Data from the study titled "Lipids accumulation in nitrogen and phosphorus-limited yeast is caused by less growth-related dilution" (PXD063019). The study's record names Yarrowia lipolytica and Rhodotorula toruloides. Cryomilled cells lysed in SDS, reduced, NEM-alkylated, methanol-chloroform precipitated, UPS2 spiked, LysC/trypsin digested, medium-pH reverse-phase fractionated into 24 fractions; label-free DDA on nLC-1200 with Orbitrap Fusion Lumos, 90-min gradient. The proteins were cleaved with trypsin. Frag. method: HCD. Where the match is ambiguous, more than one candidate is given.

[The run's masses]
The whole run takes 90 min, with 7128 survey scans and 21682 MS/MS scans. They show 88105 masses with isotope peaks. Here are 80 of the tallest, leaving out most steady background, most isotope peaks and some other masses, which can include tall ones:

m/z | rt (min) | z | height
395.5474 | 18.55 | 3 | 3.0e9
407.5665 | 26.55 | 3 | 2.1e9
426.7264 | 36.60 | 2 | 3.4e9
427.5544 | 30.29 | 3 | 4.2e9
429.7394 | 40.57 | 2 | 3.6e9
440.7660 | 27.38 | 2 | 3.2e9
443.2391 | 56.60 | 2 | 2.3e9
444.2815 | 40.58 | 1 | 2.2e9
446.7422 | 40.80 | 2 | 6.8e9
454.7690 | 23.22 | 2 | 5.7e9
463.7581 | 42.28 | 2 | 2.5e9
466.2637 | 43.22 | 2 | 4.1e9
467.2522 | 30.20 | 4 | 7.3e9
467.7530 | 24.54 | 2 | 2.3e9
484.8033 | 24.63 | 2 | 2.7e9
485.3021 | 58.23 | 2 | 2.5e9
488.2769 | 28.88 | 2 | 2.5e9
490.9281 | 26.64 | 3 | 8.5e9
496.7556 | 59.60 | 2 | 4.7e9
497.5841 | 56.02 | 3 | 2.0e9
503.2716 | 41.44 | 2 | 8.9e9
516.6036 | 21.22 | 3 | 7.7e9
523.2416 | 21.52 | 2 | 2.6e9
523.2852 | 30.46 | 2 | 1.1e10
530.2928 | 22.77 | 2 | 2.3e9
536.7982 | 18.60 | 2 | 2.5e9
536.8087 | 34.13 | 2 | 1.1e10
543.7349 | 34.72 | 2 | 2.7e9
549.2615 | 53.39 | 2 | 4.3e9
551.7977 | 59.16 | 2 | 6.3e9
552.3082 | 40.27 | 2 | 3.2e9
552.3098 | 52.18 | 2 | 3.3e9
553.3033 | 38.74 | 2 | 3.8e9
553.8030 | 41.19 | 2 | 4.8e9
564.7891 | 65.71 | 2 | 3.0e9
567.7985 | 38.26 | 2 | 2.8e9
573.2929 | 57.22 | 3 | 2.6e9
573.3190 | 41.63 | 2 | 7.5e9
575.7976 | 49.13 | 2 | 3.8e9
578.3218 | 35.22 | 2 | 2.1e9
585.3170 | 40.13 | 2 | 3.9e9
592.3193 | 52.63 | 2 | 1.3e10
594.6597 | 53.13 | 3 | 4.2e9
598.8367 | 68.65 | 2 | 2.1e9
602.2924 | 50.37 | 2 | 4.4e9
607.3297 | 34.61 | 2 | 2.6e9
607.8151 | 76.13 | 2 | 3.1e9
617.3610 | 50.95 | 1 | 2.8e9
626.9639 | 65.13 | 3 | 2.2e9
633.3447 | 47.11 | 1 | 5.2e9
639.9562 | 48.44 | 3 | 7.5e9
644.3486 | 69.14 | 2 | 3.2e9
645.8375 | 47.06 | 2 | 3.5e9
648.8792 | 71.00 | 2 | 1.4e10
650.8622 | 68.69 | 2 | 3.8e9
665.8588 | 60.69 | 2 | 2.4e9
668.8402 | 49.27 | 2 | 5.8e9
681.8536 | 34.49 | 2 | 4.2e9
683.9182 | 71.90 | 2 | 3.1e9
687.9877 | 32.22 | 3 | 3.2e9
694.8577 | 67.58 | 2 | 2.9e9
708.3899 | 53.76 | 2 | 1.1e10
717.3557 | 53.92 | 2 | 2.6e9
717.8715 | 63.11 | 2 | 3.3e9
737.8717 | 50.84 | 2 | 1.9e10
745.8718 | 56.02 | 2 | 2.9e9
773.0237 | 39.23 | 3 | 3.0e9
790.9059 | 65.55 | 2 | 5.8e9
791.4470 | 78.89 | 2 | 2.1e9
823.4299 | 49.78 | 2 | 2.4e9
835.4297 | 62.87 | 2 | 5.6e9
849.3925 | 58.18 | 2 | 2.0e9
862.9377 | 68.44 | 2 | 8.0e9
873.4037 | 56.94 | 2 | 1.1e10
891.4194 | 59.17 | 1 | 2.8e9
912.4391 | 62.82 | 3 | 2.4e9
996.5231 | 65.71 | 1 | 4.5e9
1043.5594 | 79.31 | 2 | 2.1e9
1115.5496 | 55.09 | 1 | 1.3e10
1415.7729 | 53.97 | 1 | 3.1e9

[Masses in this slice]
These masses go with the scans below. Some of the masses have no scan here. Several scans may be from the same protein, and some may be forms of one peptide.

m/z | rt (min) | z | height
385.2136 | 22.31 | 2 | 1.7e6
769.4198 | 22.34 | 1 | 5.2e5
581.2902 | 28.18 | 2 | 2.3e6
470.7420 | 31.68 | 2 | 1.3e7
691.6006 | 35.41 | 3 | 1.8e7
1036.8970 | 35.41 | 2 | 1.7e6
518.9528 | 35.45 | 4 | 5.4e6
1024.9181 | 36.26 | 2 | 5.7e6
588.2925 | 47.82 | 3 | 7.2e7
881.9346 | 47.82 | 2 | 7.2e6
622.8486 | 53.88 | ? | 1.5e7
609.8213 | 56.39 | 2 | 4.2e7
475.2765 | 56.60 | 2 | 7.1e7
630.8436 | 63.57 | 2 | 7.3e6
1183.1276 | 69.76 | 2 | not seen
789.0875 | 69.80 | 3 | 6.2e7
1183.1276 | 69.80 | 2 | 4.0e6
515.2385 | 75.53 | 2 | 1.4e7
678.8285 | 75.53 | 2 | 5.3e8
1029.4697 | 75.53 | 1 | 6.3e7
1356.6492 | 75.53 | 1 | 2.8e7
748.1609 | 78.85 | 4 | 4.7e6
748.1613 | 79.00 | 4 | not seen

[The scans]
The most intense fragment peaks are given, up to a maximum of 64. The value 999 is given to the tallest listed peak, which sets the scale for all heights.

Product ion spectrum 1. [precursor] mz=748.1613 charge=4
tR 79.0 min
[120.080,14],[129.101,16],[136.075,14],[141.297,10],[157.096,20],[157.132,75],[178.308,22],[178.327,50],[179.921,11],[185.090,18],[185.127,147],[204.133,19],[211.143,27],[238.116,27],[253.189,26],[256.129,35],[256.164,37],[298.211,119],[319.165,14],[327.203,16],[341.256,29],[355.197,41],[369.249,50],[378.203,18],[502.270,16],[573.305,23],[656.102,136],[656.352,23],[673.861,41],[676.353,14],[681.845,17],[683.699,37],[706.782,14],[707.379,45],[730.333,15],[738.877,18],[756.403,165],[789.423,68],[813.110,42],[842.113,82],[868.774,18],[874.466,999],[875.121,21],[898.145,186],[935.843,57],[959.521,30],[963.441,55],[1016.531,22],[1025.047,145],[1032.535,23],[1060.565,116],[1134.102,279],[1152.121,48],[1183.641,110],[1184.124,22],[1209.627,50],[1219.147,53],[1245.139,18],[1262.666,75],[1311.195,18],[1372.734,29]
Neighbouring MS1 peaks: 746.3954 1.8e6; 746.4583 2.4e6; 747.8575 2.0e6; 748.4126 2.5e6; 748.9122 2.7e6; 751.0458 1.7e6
Proposed sequence: IALAPSAVFAPRPPTQPFASIRPIGDDGK [90%]
Protein: Uncharacterized protein (AAT19DRAFT_12483, A0A2T0AGF1)
Labelled peaks: 874.466 y25(3+), 1134.102 y21(2+), 898.145 y26(3+), 756.403 y21(3+), 185.127 b2, 1025.047 y19(2+), 298.211 b3, 1060.565 y20(2+), 1183.641 y22(2+), 842.113 y24(3+), 1262.666 y24(2+), 157.132 a2, 789.423 y22(3+), 935.843 y27(3+), 1219.147 y23(2+), 369.249 b4, 707.379 y20(3+), 813.110 y23(3+), 673.861 y26(4+), 355.197 internal PSAV, 683.699 y19(3+), 256.164 internal ALA, 256.129 internal APS, 959.521 y28(3+), 341.256 a4, 1372.734 y13, 211.143 internal PI, 238.116 internal APS-H2O, 573.305 internal PSAVFA, 1016.531 y19-NH3(2+), 204.133 y2, 1311.195 y25(2+), 129.101 y1-H2O, 319.165 y3, 120.080 imm F

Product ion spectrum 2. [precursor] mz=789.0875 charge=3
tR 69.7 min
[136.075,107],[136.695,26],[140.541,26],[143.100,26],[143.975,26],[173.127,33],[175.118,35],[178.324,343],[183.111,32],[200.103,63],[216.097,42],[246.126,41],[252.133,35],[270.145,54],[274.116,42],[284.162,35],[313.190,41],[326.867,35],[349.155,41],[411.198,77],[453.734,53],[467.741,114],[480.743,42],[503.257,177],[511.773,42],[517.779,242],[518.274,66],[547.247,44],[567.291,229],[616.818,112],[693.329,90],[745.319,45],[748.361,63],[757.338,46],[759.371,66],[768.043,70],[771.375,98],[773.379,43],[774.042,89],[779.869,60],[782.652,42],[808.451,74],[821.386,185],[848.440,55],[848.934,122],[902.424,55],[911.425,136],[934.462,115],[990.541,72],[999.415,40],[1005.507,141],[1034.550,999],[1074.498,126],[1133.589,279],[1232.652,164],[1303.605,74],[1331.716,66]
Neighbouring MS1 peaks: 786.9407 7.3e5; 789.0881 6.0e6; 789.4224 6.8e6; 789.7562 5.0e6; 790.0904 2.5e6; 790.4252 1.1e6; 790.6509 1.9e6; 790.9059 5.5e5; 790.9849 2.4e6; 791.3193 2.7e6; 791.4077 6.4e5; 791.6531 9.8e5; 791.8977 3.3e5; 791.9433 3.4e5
Proposed sequence: LDHNNVQLAQVVPEQGYSILK [90%]
Protein: Proteasome subunit alpha type (FGENESH: predicted gene_12.150, A0A061ASZ8)
Labelled peaks: 1034.550 y9, 1133.589 b10, 517.779 y9(2+), 567.291 b10(2+), 821.386 b7, 503.257 b9(2+), 1232.652 b11, 1005.507 b9, 934.462 b8, 467.741 b8(2+), 616.818 b11(2+), 136.075 imm Y, 693.329 b6, 411.198 b7(2+), 808.451 y7, 1331.716 b12, 200.103 internal AQ

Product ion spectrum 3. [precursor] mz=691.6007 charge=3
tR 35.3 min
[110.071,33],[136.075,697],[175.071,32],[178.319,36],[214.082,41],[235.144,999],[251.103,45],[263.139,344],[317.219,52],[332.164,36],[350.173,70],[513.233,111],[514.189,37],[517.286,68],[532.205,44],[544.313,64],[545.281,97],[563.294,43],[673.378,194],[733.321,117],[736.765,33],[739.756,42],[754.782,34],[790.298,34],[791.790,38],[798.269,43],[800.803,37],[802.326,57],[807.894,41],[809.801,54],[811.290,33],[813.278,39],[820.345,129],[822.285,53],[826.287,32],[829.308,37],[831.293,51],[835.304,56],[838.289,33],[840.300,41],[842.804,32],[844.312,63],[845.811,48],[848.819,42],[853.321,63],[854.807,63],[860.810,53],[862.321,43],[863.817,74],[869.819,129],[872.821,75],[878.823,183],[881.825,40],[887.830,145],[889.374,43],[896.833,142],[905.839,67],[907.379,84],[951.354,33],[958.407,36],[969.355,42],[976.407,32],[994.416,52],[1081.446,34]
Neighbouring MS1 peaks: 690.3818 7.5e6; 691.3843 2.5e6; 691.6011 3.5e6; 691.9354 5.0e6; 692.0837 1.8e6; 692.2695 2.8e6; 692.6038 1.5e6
Proposed sequence: VYSSGAGGDSSSSSSGYHDEL, carrying an aluminium ion in place of three protons (+23.958 Da) at an undetermined site [90%]
Protein: non-chaperonin molecular chaperone ATPase (FGENESH: predicted gene_1.540, A0A0K3C4V2)
Labelled peaks: 235.144 a2, 136.075 imm Y, 263.139 b2, 896.833 y19-H2O(2+), 820.345 y7, 733.321 y6, 513.233 y4, 907.379 y8, 350.173 b3, 905.839 y19(2+), 853.321 y18-H2O(2+), 802.326 y7-H2O, 809.801 y17-H2O(2+), 994.416 y9, 251.103 internal YS, 862.321 y18(2+), 889.374 y8-H2O, 840.300 b18-H2O(2+), 332.164 b3-H2O, 790.298 y16(2+), 1081.446 y10, 754.782 y15(2+), 110.071 imm H, 175.071 internal SS, 976.407 y9-H2O

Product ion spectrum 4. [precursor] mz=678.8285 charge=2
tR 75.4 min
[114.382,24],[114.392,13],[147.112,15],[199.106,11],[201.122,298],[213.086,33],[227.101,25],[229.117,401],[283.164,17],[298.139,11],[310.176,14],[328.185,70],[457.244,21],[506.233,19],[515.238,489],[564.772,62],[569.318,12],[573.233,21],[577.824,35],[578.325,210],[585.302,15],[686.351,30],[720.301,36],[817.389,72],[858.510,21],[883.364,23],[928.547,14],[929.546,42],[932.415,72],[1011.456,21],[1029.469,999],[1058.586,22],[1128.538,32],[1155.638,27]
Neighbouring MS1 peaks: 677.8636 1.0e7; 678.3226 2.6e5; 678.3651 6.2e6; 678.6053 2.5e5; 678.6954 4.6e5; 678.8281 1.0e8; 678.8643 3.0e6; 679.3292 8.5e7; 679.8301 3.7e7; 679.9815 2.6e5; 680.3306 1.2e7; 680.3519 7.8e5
Proposed sequence: DLVPDMTQFYK [99%]
Protein: Succinate dehydrogenase [ubiquinone] iron-sulfur subunit, mitochondrial (RHTO0S_06e01596g, A0A061B326)
Labelled peaks: 1029.469 y8, 515.238 y8(2+), 229.117 b2, 201.122 a2, 932.415 y7, 817.389 y6, 328.185 b3, 564.772 y9(2+), 720.301 internal PDMTQF, 213.086 internal PD, 1128.538 y9, 686.351 y5, 457.244 y3, 573.233 internal PDMTQ, 1011.456 y8-H2O, 506.233 y8-H2O(2+), 585.302 y4, 147.112 y1, 310.176 y2

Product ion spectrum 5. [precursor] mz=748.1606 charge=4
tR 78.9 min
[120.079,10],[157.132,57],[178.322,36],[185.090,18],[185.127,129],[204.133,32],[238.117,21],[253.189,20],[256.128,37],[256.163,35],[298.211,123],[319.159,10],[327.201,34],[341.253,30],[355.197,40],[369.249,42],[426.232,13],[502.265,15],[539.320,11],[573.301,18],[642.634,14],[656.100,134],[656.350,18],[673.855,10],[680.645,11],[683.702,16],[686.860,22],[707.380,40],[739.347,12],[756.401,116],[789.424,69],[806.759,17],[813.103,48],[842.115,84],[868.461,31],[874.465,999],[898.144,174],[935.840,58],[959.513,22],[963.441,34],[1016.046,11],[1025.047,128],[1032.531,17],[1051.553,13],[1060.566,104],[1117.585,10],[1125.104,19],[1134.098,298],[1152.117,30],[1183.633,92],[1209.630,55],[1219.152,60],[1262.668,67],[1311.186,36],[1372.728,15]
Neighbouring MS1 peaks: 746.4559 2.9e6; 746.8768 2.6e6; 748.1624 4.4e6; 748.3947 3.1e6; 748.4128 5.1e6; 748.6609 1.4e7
The same precursor as scan 1 and at about the same time. The peaks in common include scan 1's y24(2+), y24(3+), y25(2+), y25(3+), y26(3+), y26(4+), y27(3+) and y28(3+).
Proposed sequence: IALAPSAVFAPRPPTQPFASIRPIGDDGK [90%]
Protein: Uncharacterized protein (AAT19DRAFT_12483, A0A2T0AGF1)
Labelled peaks: 874.465 y25(3+), 1134.098 y21(2+), 898.144 y26(3+), 185.127 b2, 1025.047 y19(2+), 298.211 b3, 756.401 y21(3+), 1060.566 y20(2+), 1183.633 y22(2+), 842.115 y24(3+), 789.424 y22(3+), 1262.668 y24(2+), 1219.152 y23(2+), 935.840 y27(3+), 157.132 a2, 813.103 y23(3+), 369.249 b4, 707.380 y20(3+), 355.197 internal PSAV, 256.128 internal APS, 1311.186 y25(2+), 256.163 internal ALA, 204.133 y2, 341.253 a4, 686.860 y13(2+), 959.513 y28(3+), 238.117 internal APS-H2O, 1125.104 y21-H2O(2+), 573.301 internal PSAVFA, 185.090 internal PS, 683.702 y19(3+), 502.265 internal PSAVF, 1372.728 y13, 1051.553 y20-H2O(2+), 1016.046 y19-H2O(2+), 673.855 y26(4+), 319.159 y3, 120.079 imm F

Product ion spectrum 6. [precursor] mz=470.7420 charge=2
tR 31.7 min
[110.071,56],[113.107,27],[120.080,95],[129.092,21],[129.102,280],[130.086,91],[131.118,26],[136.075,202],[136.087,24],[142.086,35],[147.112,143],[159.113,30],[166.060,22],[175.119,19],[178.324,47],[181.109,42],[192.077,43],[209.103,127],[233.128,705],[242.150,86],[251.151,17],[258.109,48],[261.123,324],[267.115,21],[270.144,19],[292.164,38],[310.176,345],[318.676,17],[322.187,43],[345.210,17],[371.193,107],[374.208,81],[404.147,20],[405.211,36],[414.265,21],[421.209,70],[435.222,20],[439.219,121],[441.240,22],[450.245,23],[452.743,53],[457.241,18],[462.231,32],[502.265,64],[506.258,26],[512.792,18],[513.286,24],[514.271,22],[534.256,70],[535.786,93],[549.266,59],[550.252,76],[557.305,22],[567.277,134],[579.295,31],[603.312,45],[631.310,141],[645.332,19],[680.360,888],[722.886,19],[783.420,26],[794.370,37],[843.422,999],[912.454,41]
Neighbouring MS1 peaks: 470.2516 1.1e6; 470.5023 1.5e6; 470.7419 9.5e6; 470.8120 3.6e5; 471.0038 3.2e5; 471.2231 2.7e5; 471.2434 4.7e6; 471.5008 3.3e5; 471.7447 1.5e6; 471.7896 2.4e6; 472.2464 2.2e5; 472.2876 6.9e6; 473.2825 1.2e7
Proposed sequence: PYLQEYK [99%]
Protein: Succinate dehydrogenase [ubiquinone] iron-sulfur subunit, mitochondrial (RHTO0S_06e01596g, A0A061B326)
Labelled peaks: 843.422 y6, 680.360 y5, 233.128 a2, 310.176 y2, 261.123 b2, 129.102 y1-H2O, 136.075 imm Y, 147.112 y1, 631.310 b5, 567.277 y4, 439.219 y3, 371.193 internal LQE, 130.086 y1-NH3, 242.150 internal LQ, 374.208 b3, 550.252 y4-NH3, 421.209 y3-H2O, 534.256 internal YLQE, 502.265 b4, 549.266 y4-H2O, 258.109 internal QE, 603.312 a5, 292.164 y2-H2O, 794.370 b6, 405.211 internal YLQ, 462.231 prec-NH3(2+)

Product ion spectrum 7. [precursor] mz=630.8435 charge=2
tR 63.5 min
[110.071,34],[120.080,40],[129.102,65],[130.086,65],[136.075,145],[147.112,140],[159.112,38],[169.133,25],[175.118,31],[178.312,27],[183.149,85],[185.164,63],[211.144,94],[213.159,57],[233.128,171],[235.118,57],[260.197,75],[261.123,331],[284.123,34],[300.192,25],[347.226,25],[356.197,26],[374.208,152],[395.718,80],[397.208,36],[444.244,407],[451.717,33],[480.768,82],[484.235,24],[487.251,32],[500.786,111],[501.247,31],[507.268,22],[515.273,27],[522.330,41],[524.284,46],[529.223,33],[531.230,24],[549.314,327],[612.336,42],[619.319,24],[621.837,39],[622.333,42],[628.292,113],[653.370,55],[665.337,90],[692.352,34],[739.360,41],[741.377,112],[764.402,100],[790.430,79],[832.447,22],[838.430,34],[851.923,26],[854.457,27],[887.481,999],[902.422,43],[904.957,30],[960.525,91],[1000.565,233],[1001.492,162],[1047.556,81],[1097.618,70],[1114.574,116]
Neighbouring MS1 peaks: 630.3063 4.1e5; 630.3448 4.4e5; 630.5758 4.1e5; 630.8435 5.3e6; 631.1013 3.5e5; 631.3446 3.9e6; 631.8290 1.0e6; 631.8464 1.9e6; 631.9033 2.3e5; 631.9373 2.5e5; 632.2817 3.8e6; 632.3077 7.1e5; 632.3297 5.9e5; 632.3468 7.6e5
Proposed sequence: YPLPHMYVIK [99%]
Protein: Succinate dehydrogenase [ubiquinone] iron-sulfur subunit, mitochondrial (RHTO0S_06e01596g, A0A061B326)
Labelled peaks: 887.481 y7, 444.244 y7(2+), 261.123 b2, 549.314 y9(2+), 1000.565 y8, 233.128 a2, 1001.492 b8, 374.208 b3, 136.075 imm Y, 147.112 y1, 1114.574 b9, 628.292 internal PHMYV, 741.377 internal PHMYVI, 500.786 y8(2+), 211.144 internal PL, 183.149 internal PL-CO, 395.718 y6(2+), 790.430 y6, 260.197 y2, 1097.618 y9, 129.102 y1-H2O, 130.086 y1-NH3, 185.164 internal VI-CO, 213.159 internal VI, 235.118 internal PH, 653.370 y5, 902.422 b7, 622.333 prec-NH3(2+), 522.330 y4, 739.360 b6, 621.837 prec-H2O(2+), 110.071 imm H, 451.717 b7(2+), 529.223 internal PHMY, 501.247 b8(2+), 356.197 b3-H2O

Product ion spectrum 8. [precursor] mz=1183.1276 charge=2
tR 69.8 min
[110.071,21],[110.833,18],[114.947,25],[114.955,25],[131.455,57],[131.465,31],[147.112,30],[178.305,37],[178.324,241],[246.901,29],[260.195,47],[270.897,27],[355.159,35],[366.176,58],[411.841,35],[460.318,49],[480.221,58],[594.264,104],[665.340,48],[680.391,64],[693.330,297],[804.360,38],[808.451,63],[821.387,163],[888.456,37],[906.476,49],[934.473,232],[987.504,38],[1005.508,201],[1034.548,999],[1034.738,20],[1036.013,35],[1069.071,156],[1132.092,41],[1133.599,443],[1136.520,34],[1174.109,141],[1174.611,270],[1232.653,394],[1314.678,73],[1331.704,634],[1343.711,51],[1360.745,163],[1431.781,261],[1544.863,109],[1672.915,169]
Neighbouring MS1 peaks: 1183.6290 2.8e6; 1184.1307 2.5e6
Same neutral mass as scan 2, at another charge and at about the same time. The peaks in common include that scan's b6, b7, b8, b9, b12, y7 and y9.
Proposed sequence: LDHNNVQLAQVVPEQGYSILK [99%]
Protein: Proteasome subunit alpha type (FGENESH: predicted gene_12.150, A0A061ASZ8)
Labelled peaks: 1034.548 y9, 1331.704 b12, 693.330 b6, 1174.611 prec-NH3(2+), 1431.781 y13, 934.473 b8, 1005.508 b9, 1672.915 y15, 821.387 b7, 1360.745 y12, 1069.071 y19(2+), 1174.109 prec-H2O(2+), 1544.863 y14, 594.264 b5, 1314.678 b12-NH3, 680.391 y6, 808.451 y7, 480.221 b4, 366.176 b3, 1343.711 y12-NH3, 906.476 a8, 260.195 y2, 804.360 b7-NH3, 987.504 b9-H2O, 355.159 internal PEQ, 147.112 y1, 110.071 imm H

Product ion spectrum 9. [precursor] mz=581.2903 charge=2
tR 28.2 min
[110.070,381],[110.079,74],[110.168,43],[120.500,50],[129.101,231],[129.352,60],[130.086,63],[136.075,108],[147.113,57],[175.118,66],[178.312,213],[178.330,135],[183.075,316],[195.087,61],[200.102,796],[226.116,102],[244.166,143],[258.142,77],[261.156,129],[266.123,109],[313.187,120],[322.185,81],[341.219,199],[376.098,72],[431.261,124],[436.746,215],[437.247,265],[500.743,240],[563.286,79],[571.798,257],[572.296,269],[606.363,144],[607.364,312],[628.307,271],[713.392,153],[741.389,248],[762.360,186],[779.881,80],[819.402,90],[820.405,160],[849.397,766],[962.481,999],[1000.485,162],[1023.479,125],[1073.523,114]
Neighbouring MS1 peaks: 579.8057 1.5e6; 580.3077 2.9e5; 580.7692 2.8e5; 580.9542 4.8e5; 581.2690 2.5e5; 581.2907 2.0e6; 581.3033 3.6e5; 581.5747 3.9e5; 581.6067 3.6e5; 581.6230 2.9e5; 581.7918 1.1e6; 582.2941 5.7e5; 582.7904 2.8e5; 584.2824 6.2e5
Proposed sequence: AQLSDSEGLGGK [99%]
Protein: non-chaperonin molecular chaperone ATPase (FGENESH: predicted gene_1.540, A0A0K3C4V2)
Labelled peaks: 962.481 y10, 200.102 b2, 849.397 y9, 183.075 b2-NH3, 129.101 y1-H2O, 762.360 y8, 261.156 y3, 431.261 y5, 313.187 b3, 1073.523 y11-NH3, 130.086 y1-NH3, 147.113 y1

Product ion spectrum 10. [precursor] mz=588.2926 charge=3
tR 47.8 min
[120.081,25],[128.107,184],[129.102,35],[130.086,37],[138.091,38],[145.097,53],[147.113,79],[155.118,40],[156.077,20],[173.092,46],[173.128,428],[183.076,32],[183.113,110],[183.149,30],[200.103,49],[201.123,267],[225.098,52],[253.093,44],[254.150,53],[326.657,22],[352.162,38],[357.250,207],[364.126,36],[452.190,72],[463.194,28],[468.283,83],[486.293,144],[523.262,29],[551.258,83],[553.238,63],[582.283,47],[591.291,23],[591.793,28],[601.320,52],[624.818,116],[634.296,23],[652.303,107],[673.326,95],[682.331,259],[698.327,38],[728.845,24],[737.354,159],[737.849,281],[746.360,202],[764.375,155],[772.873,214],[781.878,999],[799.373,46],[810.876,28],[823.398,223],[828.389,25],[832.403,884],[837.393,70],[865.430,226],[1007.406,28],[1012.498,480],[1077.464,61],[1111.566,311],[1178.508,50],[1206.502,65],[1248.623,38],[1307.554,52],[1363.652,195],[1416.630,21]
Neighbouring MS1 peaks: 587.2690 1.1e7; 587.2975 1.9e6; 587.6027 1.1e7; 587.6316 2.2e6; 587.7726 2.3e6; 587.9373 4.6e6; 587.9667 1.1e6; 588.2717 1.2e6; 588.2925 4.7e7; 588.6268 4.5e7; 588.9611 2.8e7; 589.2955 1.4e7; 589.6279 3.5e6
Proposed sequence: VTAQN[+0.9840]HVFTYDEPIK [98%]
Protein: Proteasome subunit alpha type (FGENESH: predicted gene_12.150, A0A061ASZ8)
Labelled peaks: 781.878 y13(2+), 832.403 y14(2+), 1012.498 y8, 173.128 a2, 1111.566 y9, 737.849 y12-NH3(2+), 201.123 b2, 682.331 y11(2+), 865.430 y7, 823.398 y14-H2O(2+), 772.873 y13-H2O(2+), 357.250 y3, 746.360 y12(2+), 1363.652 y11, 737.354 y12-H2O(2+), 486.293 y4, 624.818 y10(2+), 183.113 b2-H2O, 652.303 b6, 673.326 y11-H2O(2+), 468.283 y4-H2O, 147.113 y1, 452.190 internal AQN[+0.9840]H, 254.150 b3-H2O, 145.097 internal TA-CO, 601.320 y5, 225.098 internal N[+0.9840]H-CO, 200.103 internal AQ, 173.092 internal TA, 253.093 internal N[+0.9840]H, 352.162 internal N[+0.9840]HV, 1248.623 y10, 130.086 y1-NH3, 129.102 y1-H2O, 120.081 imm F, 634.296 b6-H2O, 326.657 b6(2+)

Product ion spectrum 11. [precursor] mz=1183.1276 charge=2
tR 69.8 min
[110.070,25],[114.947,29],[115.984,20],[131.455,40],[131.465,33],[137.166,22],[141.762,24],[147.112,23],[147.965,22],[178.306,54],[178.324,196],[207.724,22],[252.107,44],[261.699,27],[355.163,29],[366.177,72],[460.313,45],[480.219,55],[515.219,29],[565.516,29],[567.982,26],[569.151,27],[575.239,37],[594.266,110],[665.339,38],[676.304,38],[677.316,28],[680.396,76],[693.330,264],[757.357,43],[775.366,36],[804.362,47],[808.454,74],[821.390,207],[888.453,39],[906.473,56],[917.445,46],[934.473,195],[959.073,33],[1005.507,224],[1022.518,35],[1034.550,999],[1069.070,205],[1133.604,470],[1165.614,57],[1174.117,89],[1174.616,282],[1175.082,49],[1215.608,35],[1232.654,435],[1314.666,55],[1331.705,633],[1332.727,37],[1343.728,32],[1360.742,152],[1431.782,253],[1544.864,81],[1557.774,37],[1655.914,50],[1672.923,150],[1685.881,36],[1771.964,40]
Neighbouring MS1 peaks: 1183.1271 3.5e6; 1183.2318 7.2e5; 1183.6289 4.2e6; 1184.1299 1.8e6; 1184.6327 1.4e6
Same precursor as scan 8 and at about the same time. Recurring here: scan 8's y6, y7, y9, y12, y13, y14, y15 and y19(2+).
Proposed sequence: LDHNNVQLAQVVPEQGYSILK [99%]
Protein: Proteasome subunit alpha type (FGENESH: predicted gene_12.150, A0A061ASZ8)
Labelled peaks: 1034.550 y9, 1331.705 b12, 1133.604 y10, 1174.616 prec-NH3(2+), 693.330 b6, 1431.782 y13, 1005.507 b9, 821.390 b7, 1069.070 y19(2+), 934.473 b8, 1360.742 y12, 1672.923 y15, 594.266 b5, 1174.117 prec-H2O(2+), 1544.864 y14, 680.396 y6, 808.454 y7, 366.177 b3, 906.473 a8, 1314.666 b12-NH3, 480.219 b4, 1655.914 y15-NH3, 804.362 b7-NH3, 917.445 b8-NH3, 460.313 y4, 252.107 internal HN, 676.304 b6-NH3, 665.339 a6, 1215.608 b11-NH3, 1343.728 y12-NH3, 355.163 internal PEQ, 110.070 imm H, 147.112 y1

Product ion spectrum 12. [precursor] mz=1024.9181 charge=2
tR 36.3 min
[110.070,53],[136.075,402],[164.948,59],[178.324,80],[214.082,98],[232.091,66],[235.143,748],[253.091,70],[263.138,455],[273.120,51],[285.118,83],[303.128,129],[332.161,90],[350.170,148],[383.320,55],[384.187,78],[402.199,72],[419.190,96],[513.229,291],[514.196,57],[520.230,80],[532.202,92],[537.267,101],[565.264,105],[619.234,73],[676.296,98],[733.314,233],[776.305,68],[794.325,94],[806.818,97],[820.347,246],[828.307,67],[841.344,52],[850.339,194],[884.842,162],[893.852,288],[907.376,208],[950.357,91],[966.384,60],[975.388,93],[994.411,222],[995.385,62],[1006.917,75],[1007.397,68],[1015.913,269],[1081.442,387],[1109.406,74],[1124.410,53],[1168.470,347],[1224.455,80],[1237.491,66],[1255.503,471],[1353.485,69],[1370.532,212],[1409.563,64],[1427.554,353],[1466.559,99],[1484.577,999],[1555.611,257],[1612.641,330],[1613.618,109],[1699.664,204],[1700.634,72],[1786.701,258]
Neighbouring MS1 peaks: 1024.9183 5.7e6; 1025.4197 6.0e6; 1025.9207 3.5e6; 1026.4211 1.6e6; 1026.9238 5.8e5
Against scan 3, the neutral mass is about 23.96 Da lighter. Shared peaks include that scan's b2, b3, y4, y6, y7, y8, y9 and y10. Shifted by that mass, divided by the ion's charge: that scan's y18(2+) to 850.339, y19(2+) to 893.852.
Proposed sequence: VYSSGAGGDSSSSSSGYHDEL [99%]
Protein: non-chaperonin molecular chaperone ATPase (FGENESH: predicted gene_1.540, A0A0K3C4V2)
Labelled peaks: 1484.577 y15, 235.143 a2, 1255.503 y12, 263.138 b2, 136.075 imm Y, 1081.442 y10, 1427.554 y14, 1168.470 y11, 1612.641 y17, 513.229 y4, 893.852 y19(2+), 1015.913 prec-H2O(2+), 1786.701 y19, 1555.611 y16, 820.347 y7, 733.314 y6, 994.411 y9, 1370.532 y13, 907.376 y8, 1699.664 y18, 850.339 y18(2+), 884.842 y19-H2O(2+), 350.170 b3, 303.128 internal SSGA, 565.264 b6, 537.267 a6, 1466.559 y15-H2O, 214.082 internal SSG-H2O, 676.296 y5, 806.818 y17(2+), 419.190 b4-H2O, 794.325 b9, 975.388 y20(2+), 950.357 b20-H2O(2+), 332.161 b3-H2O, 253.091 internal HD, 1237.491 y12-H2O, 232.091 internal SSG, 966.384 y20-H2O(2+), 110.070 imm H, 273.120 internal SGAG

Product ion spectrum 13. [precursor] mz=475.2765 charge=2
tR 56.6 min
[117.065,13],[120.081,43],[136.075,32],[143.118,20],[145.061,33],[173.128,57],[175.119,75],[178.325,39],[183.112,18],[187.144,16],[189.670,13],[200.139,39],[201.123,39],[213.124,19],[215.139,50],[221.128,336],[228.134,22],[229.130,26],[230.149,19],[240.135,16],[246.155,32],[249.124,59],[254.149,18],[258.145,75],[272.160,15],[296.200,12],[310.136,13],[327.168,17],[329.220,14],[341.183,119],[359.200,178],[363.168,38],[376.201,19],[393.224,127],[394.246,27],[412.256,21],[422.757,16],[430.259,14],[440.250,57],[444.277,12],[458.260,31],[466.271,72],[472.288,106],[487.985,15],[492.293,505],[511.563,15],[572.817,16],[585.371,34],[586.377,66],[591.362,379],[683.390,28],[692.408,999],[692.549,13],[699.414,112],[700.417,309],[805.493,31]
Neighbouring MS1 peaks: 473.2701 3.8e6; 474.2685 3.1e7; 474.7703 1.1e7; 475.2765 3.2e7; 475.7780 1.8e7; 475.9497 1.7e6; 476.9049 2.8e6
Proposed sequence: SGITVVFAR [80%]; SGLTVVFAR [20%]
These differ only by I and L, which have the same mass.
Protein: RHTO0S08e06458g1_1 (RHTO0S_08e06458g, A0A061B1X1)
Labelled peaks (first sequence): 692.408 y6, 492.293 y4, 591.362 y5, 393.224 y3, 341.183 b4-H2O, 258.145 b3, 175.119 y1, 466.271 prec-H2O(2+), 173.128 internal TV-CO, 440.250 b5-H2O, 215.139 internal IT, 120.081 imm F, 201.123 internal TV, 145.061 b2, 246.155 y2, 458.260 b5, 805.493 y7, 394.246 y7-H2O(2+), 229.130 y2-NH3, 376.201 y3-NH3, 230.149 a3, 183.112 internal TV-H2O, 254.149 internal GIT-H2O, 187.144 internal IT-CO, 240.135 b3-H2O, 422.757 y8-H2O(2+), 272.160 internal GIT, 117.065 a2

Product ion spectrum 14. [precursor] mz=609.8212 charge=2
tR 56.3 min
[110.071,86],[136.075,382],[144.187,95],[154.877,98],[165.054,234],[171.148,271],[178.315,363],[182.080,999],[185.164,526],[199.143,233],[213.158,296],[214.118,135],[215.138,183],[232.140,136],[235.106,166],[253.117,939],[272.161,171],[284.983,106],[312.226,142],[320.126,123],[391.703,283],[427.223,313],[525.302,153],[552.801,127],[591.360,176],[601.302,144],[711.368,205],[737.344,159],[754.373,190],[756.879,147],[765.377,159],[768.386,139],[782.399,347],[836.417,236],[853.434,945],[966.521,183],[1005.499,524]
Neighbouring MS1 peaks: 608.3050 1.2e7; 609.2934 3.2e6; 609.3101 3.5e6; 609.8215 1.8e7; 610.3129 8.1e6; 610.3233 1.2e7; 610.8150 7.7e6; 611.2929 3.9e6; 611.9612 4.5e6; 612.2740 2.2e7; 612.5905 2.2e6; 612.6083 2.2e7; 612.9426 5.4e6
Proposed sequence: VVNEPTAAAIAY [80%]; VVNEPTAAALAY [20%]
These differ only by I and L, which have the same mass.
Protein: non-chaperonin molecular chaperone ATPase (FGENESH: predicted gene_1.540, A0A0K3C4V2)
Labelled peaks (first sequence): 182.080 y1, 853.434 b9, 253.117 y2, 136.075 imm Y, 782.399 b8, 171.148 a2, 836.417 b9-NH3, 199.143 b2, 711.368 b7, 966.521 b10, 235.106 y2-H2O, 765.377 b8-NH3, 525.302 internal PTAAAI, 601.302 prec-NH3(2+), 214.118 internal VN

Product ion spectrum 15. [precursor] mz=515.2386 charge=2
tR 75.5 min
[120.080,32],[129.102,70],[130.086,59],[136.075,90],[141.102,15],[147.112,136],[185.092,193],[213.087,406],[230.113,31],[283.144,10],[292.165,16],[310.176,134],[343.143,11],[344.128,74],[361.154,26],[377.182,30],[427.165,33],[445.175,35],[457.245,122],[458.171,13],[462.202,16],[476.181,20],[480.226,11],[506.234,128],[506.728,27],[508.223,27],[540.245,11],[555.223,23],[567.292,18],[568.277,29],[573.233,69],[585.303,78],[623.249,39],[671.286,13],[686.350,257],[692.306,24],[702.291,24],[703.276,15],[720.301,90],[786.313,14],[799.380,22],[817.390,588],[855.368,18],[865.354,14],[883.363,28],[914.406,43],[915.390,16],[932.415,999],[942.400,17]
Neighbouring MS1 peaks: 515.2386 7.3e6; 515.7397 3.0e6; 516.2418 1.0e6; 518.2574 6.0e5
Relative to scan 4, the neutral mass is about 327.18 Da lighter. The two peak together, so the shorter may have broken off the longer in the ion source. Recurring here: that scan's y1, y2, y3, y4, y5, y6 and y7.
Proposed sequence: PDMTQFYK [99%]
Protein: Succinate dehydrogenase [ubiquinone] iron-sulfur subunit, mitochondrial (RHTO0S_06e01596g, A0A061B326)
Labelled peaks: 932.415 y7, 817.390 y6, 213.087 b2, 686.350 y5, 185.092 a2, 147.112 y1, 310.176 y2, 506.234 prec-H2O(2+), 457.245 y3, 136.075 imm Y, 720.301 b6, 585.303 y4, 344.128 b3, 129.102 y1-H2O, 573.233 b5, 130.086 y1-NH3, 914.406 y7-H2O, 445.175 b4, 427.165 b4-H2O, 120.080 imm F, 230.113 internal TQ, 377.182 internal TQF, 568.277 y4-NH3, 883.363 b7, 508.223 internal MTQF, 506.728 prec-NH3(2+), 361.154 internal MTQ, 702.291 b6-H2O, 692.306 a6, 555.223 b5-H2O, 799.380 y6-H2O, 476.181 internal DMTQ, 567.292 y4-H2O, 855.368 a7, 292.165 y2-H2O, 915.390 y7-NH3, 703.276 b6-NH3, 865.354 b7-H2O, 540.245 internal TQFY, 343.143 internal MTQ-H2O

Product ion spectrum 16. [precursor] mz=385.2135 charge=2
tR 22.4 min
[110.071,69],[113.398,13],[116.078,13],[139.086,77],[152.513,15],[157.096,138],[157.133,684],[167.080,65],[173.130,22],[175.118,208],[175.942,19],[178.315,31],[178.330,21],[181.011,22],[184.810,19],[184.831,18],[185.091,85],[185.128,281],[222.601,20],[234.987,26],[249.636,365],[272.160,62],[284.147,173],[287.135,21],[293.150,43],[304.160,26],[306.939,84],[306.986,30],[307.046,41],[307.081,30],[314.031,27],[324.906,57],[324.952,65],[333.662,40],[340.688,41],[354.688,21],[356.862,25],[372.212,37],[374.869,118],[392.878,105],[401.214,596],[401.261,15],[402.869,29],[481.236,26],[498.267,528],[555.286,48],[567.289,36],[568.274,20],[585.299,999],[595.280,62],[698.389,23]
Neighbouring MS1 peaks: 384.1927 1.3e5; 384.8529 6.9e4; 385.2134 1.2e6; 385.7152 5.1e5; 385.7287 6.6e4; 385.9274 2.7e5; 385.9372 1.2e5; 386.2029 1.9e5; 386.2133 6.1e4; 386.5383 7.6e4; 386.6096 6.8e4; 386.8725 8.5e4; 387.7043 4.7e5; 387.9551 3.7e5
Proposed sequence: ALSPPER [99%]
Protein: Clu domain-containing protein (FGENESH: predicted gene_2.689, A0A0K3C7H3)
Labelled peaks: 585.299 y5, 157.133 a2, 401.214 y3, 498.267 y4, 249.636 y4(2+), 185.128 b2, 175.118 y1, 284.147 y5-H2O(2+), 157.096 internal SP-CO, 185.091 internal SP, 167.080 internal SP-H2O, 272.160 b3, 293.150 y5(2+), 340.688 y6-H2O(2+), 567.289 y5-H2O, 481.236 y4-NH3, 304.160 y2, 698.389 y6, 287.135 y2-NH3, 568.274 y5-NH3

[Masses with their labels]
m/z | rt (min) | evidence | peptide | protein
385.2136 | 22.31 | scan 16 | ALSPPER | Clu domain-containing protein (A0A0K3C7H3)
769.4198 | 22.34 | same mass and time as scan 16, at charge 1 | ALSPPER | Clu domain-containing protein (A0A0K3C7H3)
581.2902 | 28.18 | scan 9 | AQLSDSEGLGGK | non-chaperonin molecular chaperone ATPase (A0A0K3C4V2)
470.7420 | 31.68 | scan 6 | PYLQEYK | Succinate dehydrogenase [ubiquinone] iron-sulfur subunit, mitochondrial (A0A061B326)
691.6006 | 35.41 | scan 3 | VYSSGAGGDSSSSSSGYHDEL plus an aluminium ion in place of three protons (+23.958 Da), site not determined | non-chaperonin molecular chaperone ATPase (A0A0K3C4V2)
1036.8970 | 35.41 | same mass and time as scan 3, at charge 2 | VYSSGAGGDSSSSSSGYHDEL, carrying an aluminium ion in place of three protons (+23.958 Da) at an undetermined site | non-chaperonin molecular chaperone ATPase (A0A0K3C4V2)
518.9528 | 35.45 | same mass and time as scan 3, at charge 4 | VYSSGAGGDSSSSSSGYHDEL and an aluminium ion in place of three protons (+23.958 Da), position not fixed by the fragments | non-chaperonin molecular chaperone ATPase (A0A0K3C4V2)
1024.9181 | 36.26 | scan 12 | VYSSGAGGDSSSSSSGYHDEL | non-chaperonin molecular chaperone ATPase (A0A0K3C4V2)
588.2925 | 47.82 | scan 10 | VTAQN[+0.9840]HVFTYDEPIK | Proteasome subunit alpha type (A0A061ASZ8)
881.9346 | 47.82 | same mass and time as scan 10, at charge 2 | VTAQN[+0.9840]HVFTYDEPIK | Proteasome subunit alpha type (A0A061ASZ8)
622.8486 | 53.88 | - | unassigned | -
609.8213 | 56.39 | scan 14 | VVNEPTAAAIAY (I or L uncertain) | non-chaperonin molecular chaperone ATPase (A0A0K3C4V2)
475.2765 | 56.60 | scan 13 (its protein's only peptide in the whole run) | SGITVVFAR (I or L uncertain) | RHTO0S08e06458g1_1 (A0A061B1X1) (rests on one peptide)
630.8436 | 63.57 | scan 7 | YPLPHMYVIK | Succinate dehydrogenase [ubiquinone] iron-sulfur subunit, mitochondrial (A0A061B326)
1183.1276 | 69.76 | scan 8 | LDHNNVQLAQVVPEQGYSILK | Proteasome subunit alpha type (A0A061ASZ8)
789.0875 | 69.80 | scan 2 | LDHNNVQLAQVVPEQGYSILK | Proteasome subunit alpha type (A0A061ASZ8)
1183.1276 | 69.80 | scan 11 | LDHNNVQLAQVVPEQGYSILK | Proteasome subunit alpha type (A0A061ASZ8)
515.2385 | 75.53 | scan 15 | PDMTQFYK | Succinate dehydrogenase [ubiquinone] iron-sulfur subunit, mitochondrial (A0A061B326)
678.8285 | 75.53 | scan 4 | DLVPDMTQFYK | Succinate dehydrogenase [ubiquinone] iron-sulfur subunit, mitochondrial (A0A061B326)
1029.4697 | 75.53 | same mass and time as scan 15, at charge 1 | PDMTQFYK | Succinate dehydrogenase [ubiquinone] iron-sulfur subunit, mitochondrial (A0A061B326)
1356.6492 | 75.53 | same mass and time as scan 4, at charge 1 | DLVPDMTQFYK | Succinate dehydrogenase [ubiquinone] iron-sulfur subunit, mitochondrial (A0A061B326)
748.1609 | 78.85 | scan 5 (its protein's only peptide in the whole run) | IALAPSAVFAPRPPTQPFASIRPIGDDGK | Uncharacterized protein (A0A2T0AGF1) (rests on one peptide)
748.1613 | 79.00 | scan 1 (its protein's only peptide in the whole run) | IALAPSAVFAPRPPTQPFASIRPIGDDGK | Uncharacterized protein (A0A2T0AGF1) (rests on one peptide)

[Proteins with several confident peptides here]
- Scans 2, 8, 10 and 11: 2 peptides of Proteasome subunit alpha type (FGENESH: predicted gene_12.150, A0A061ASZ8). These scans cover residues 94-108 and 211-231 of its 244 residues.
- Scans 3, 9, 12 and 14: 3 peptides of non-chaperonin molecular chaperone ATPase (FGENESH: predicted gene_1.540, A0A0K3C4V2). These scans cover residues 200-211, 577-588 and 638-658 of its 658 residues.
- Scans 4, 6, 7 and 15: 4 peptides of Succinate dehydrogenase [ubiquinone] iron-sulfur subunit, mitochondrial (RHTO0S_06e01596g, A0A061B326). These scans cover residues 48-54 and 119-139 of its 262 residues.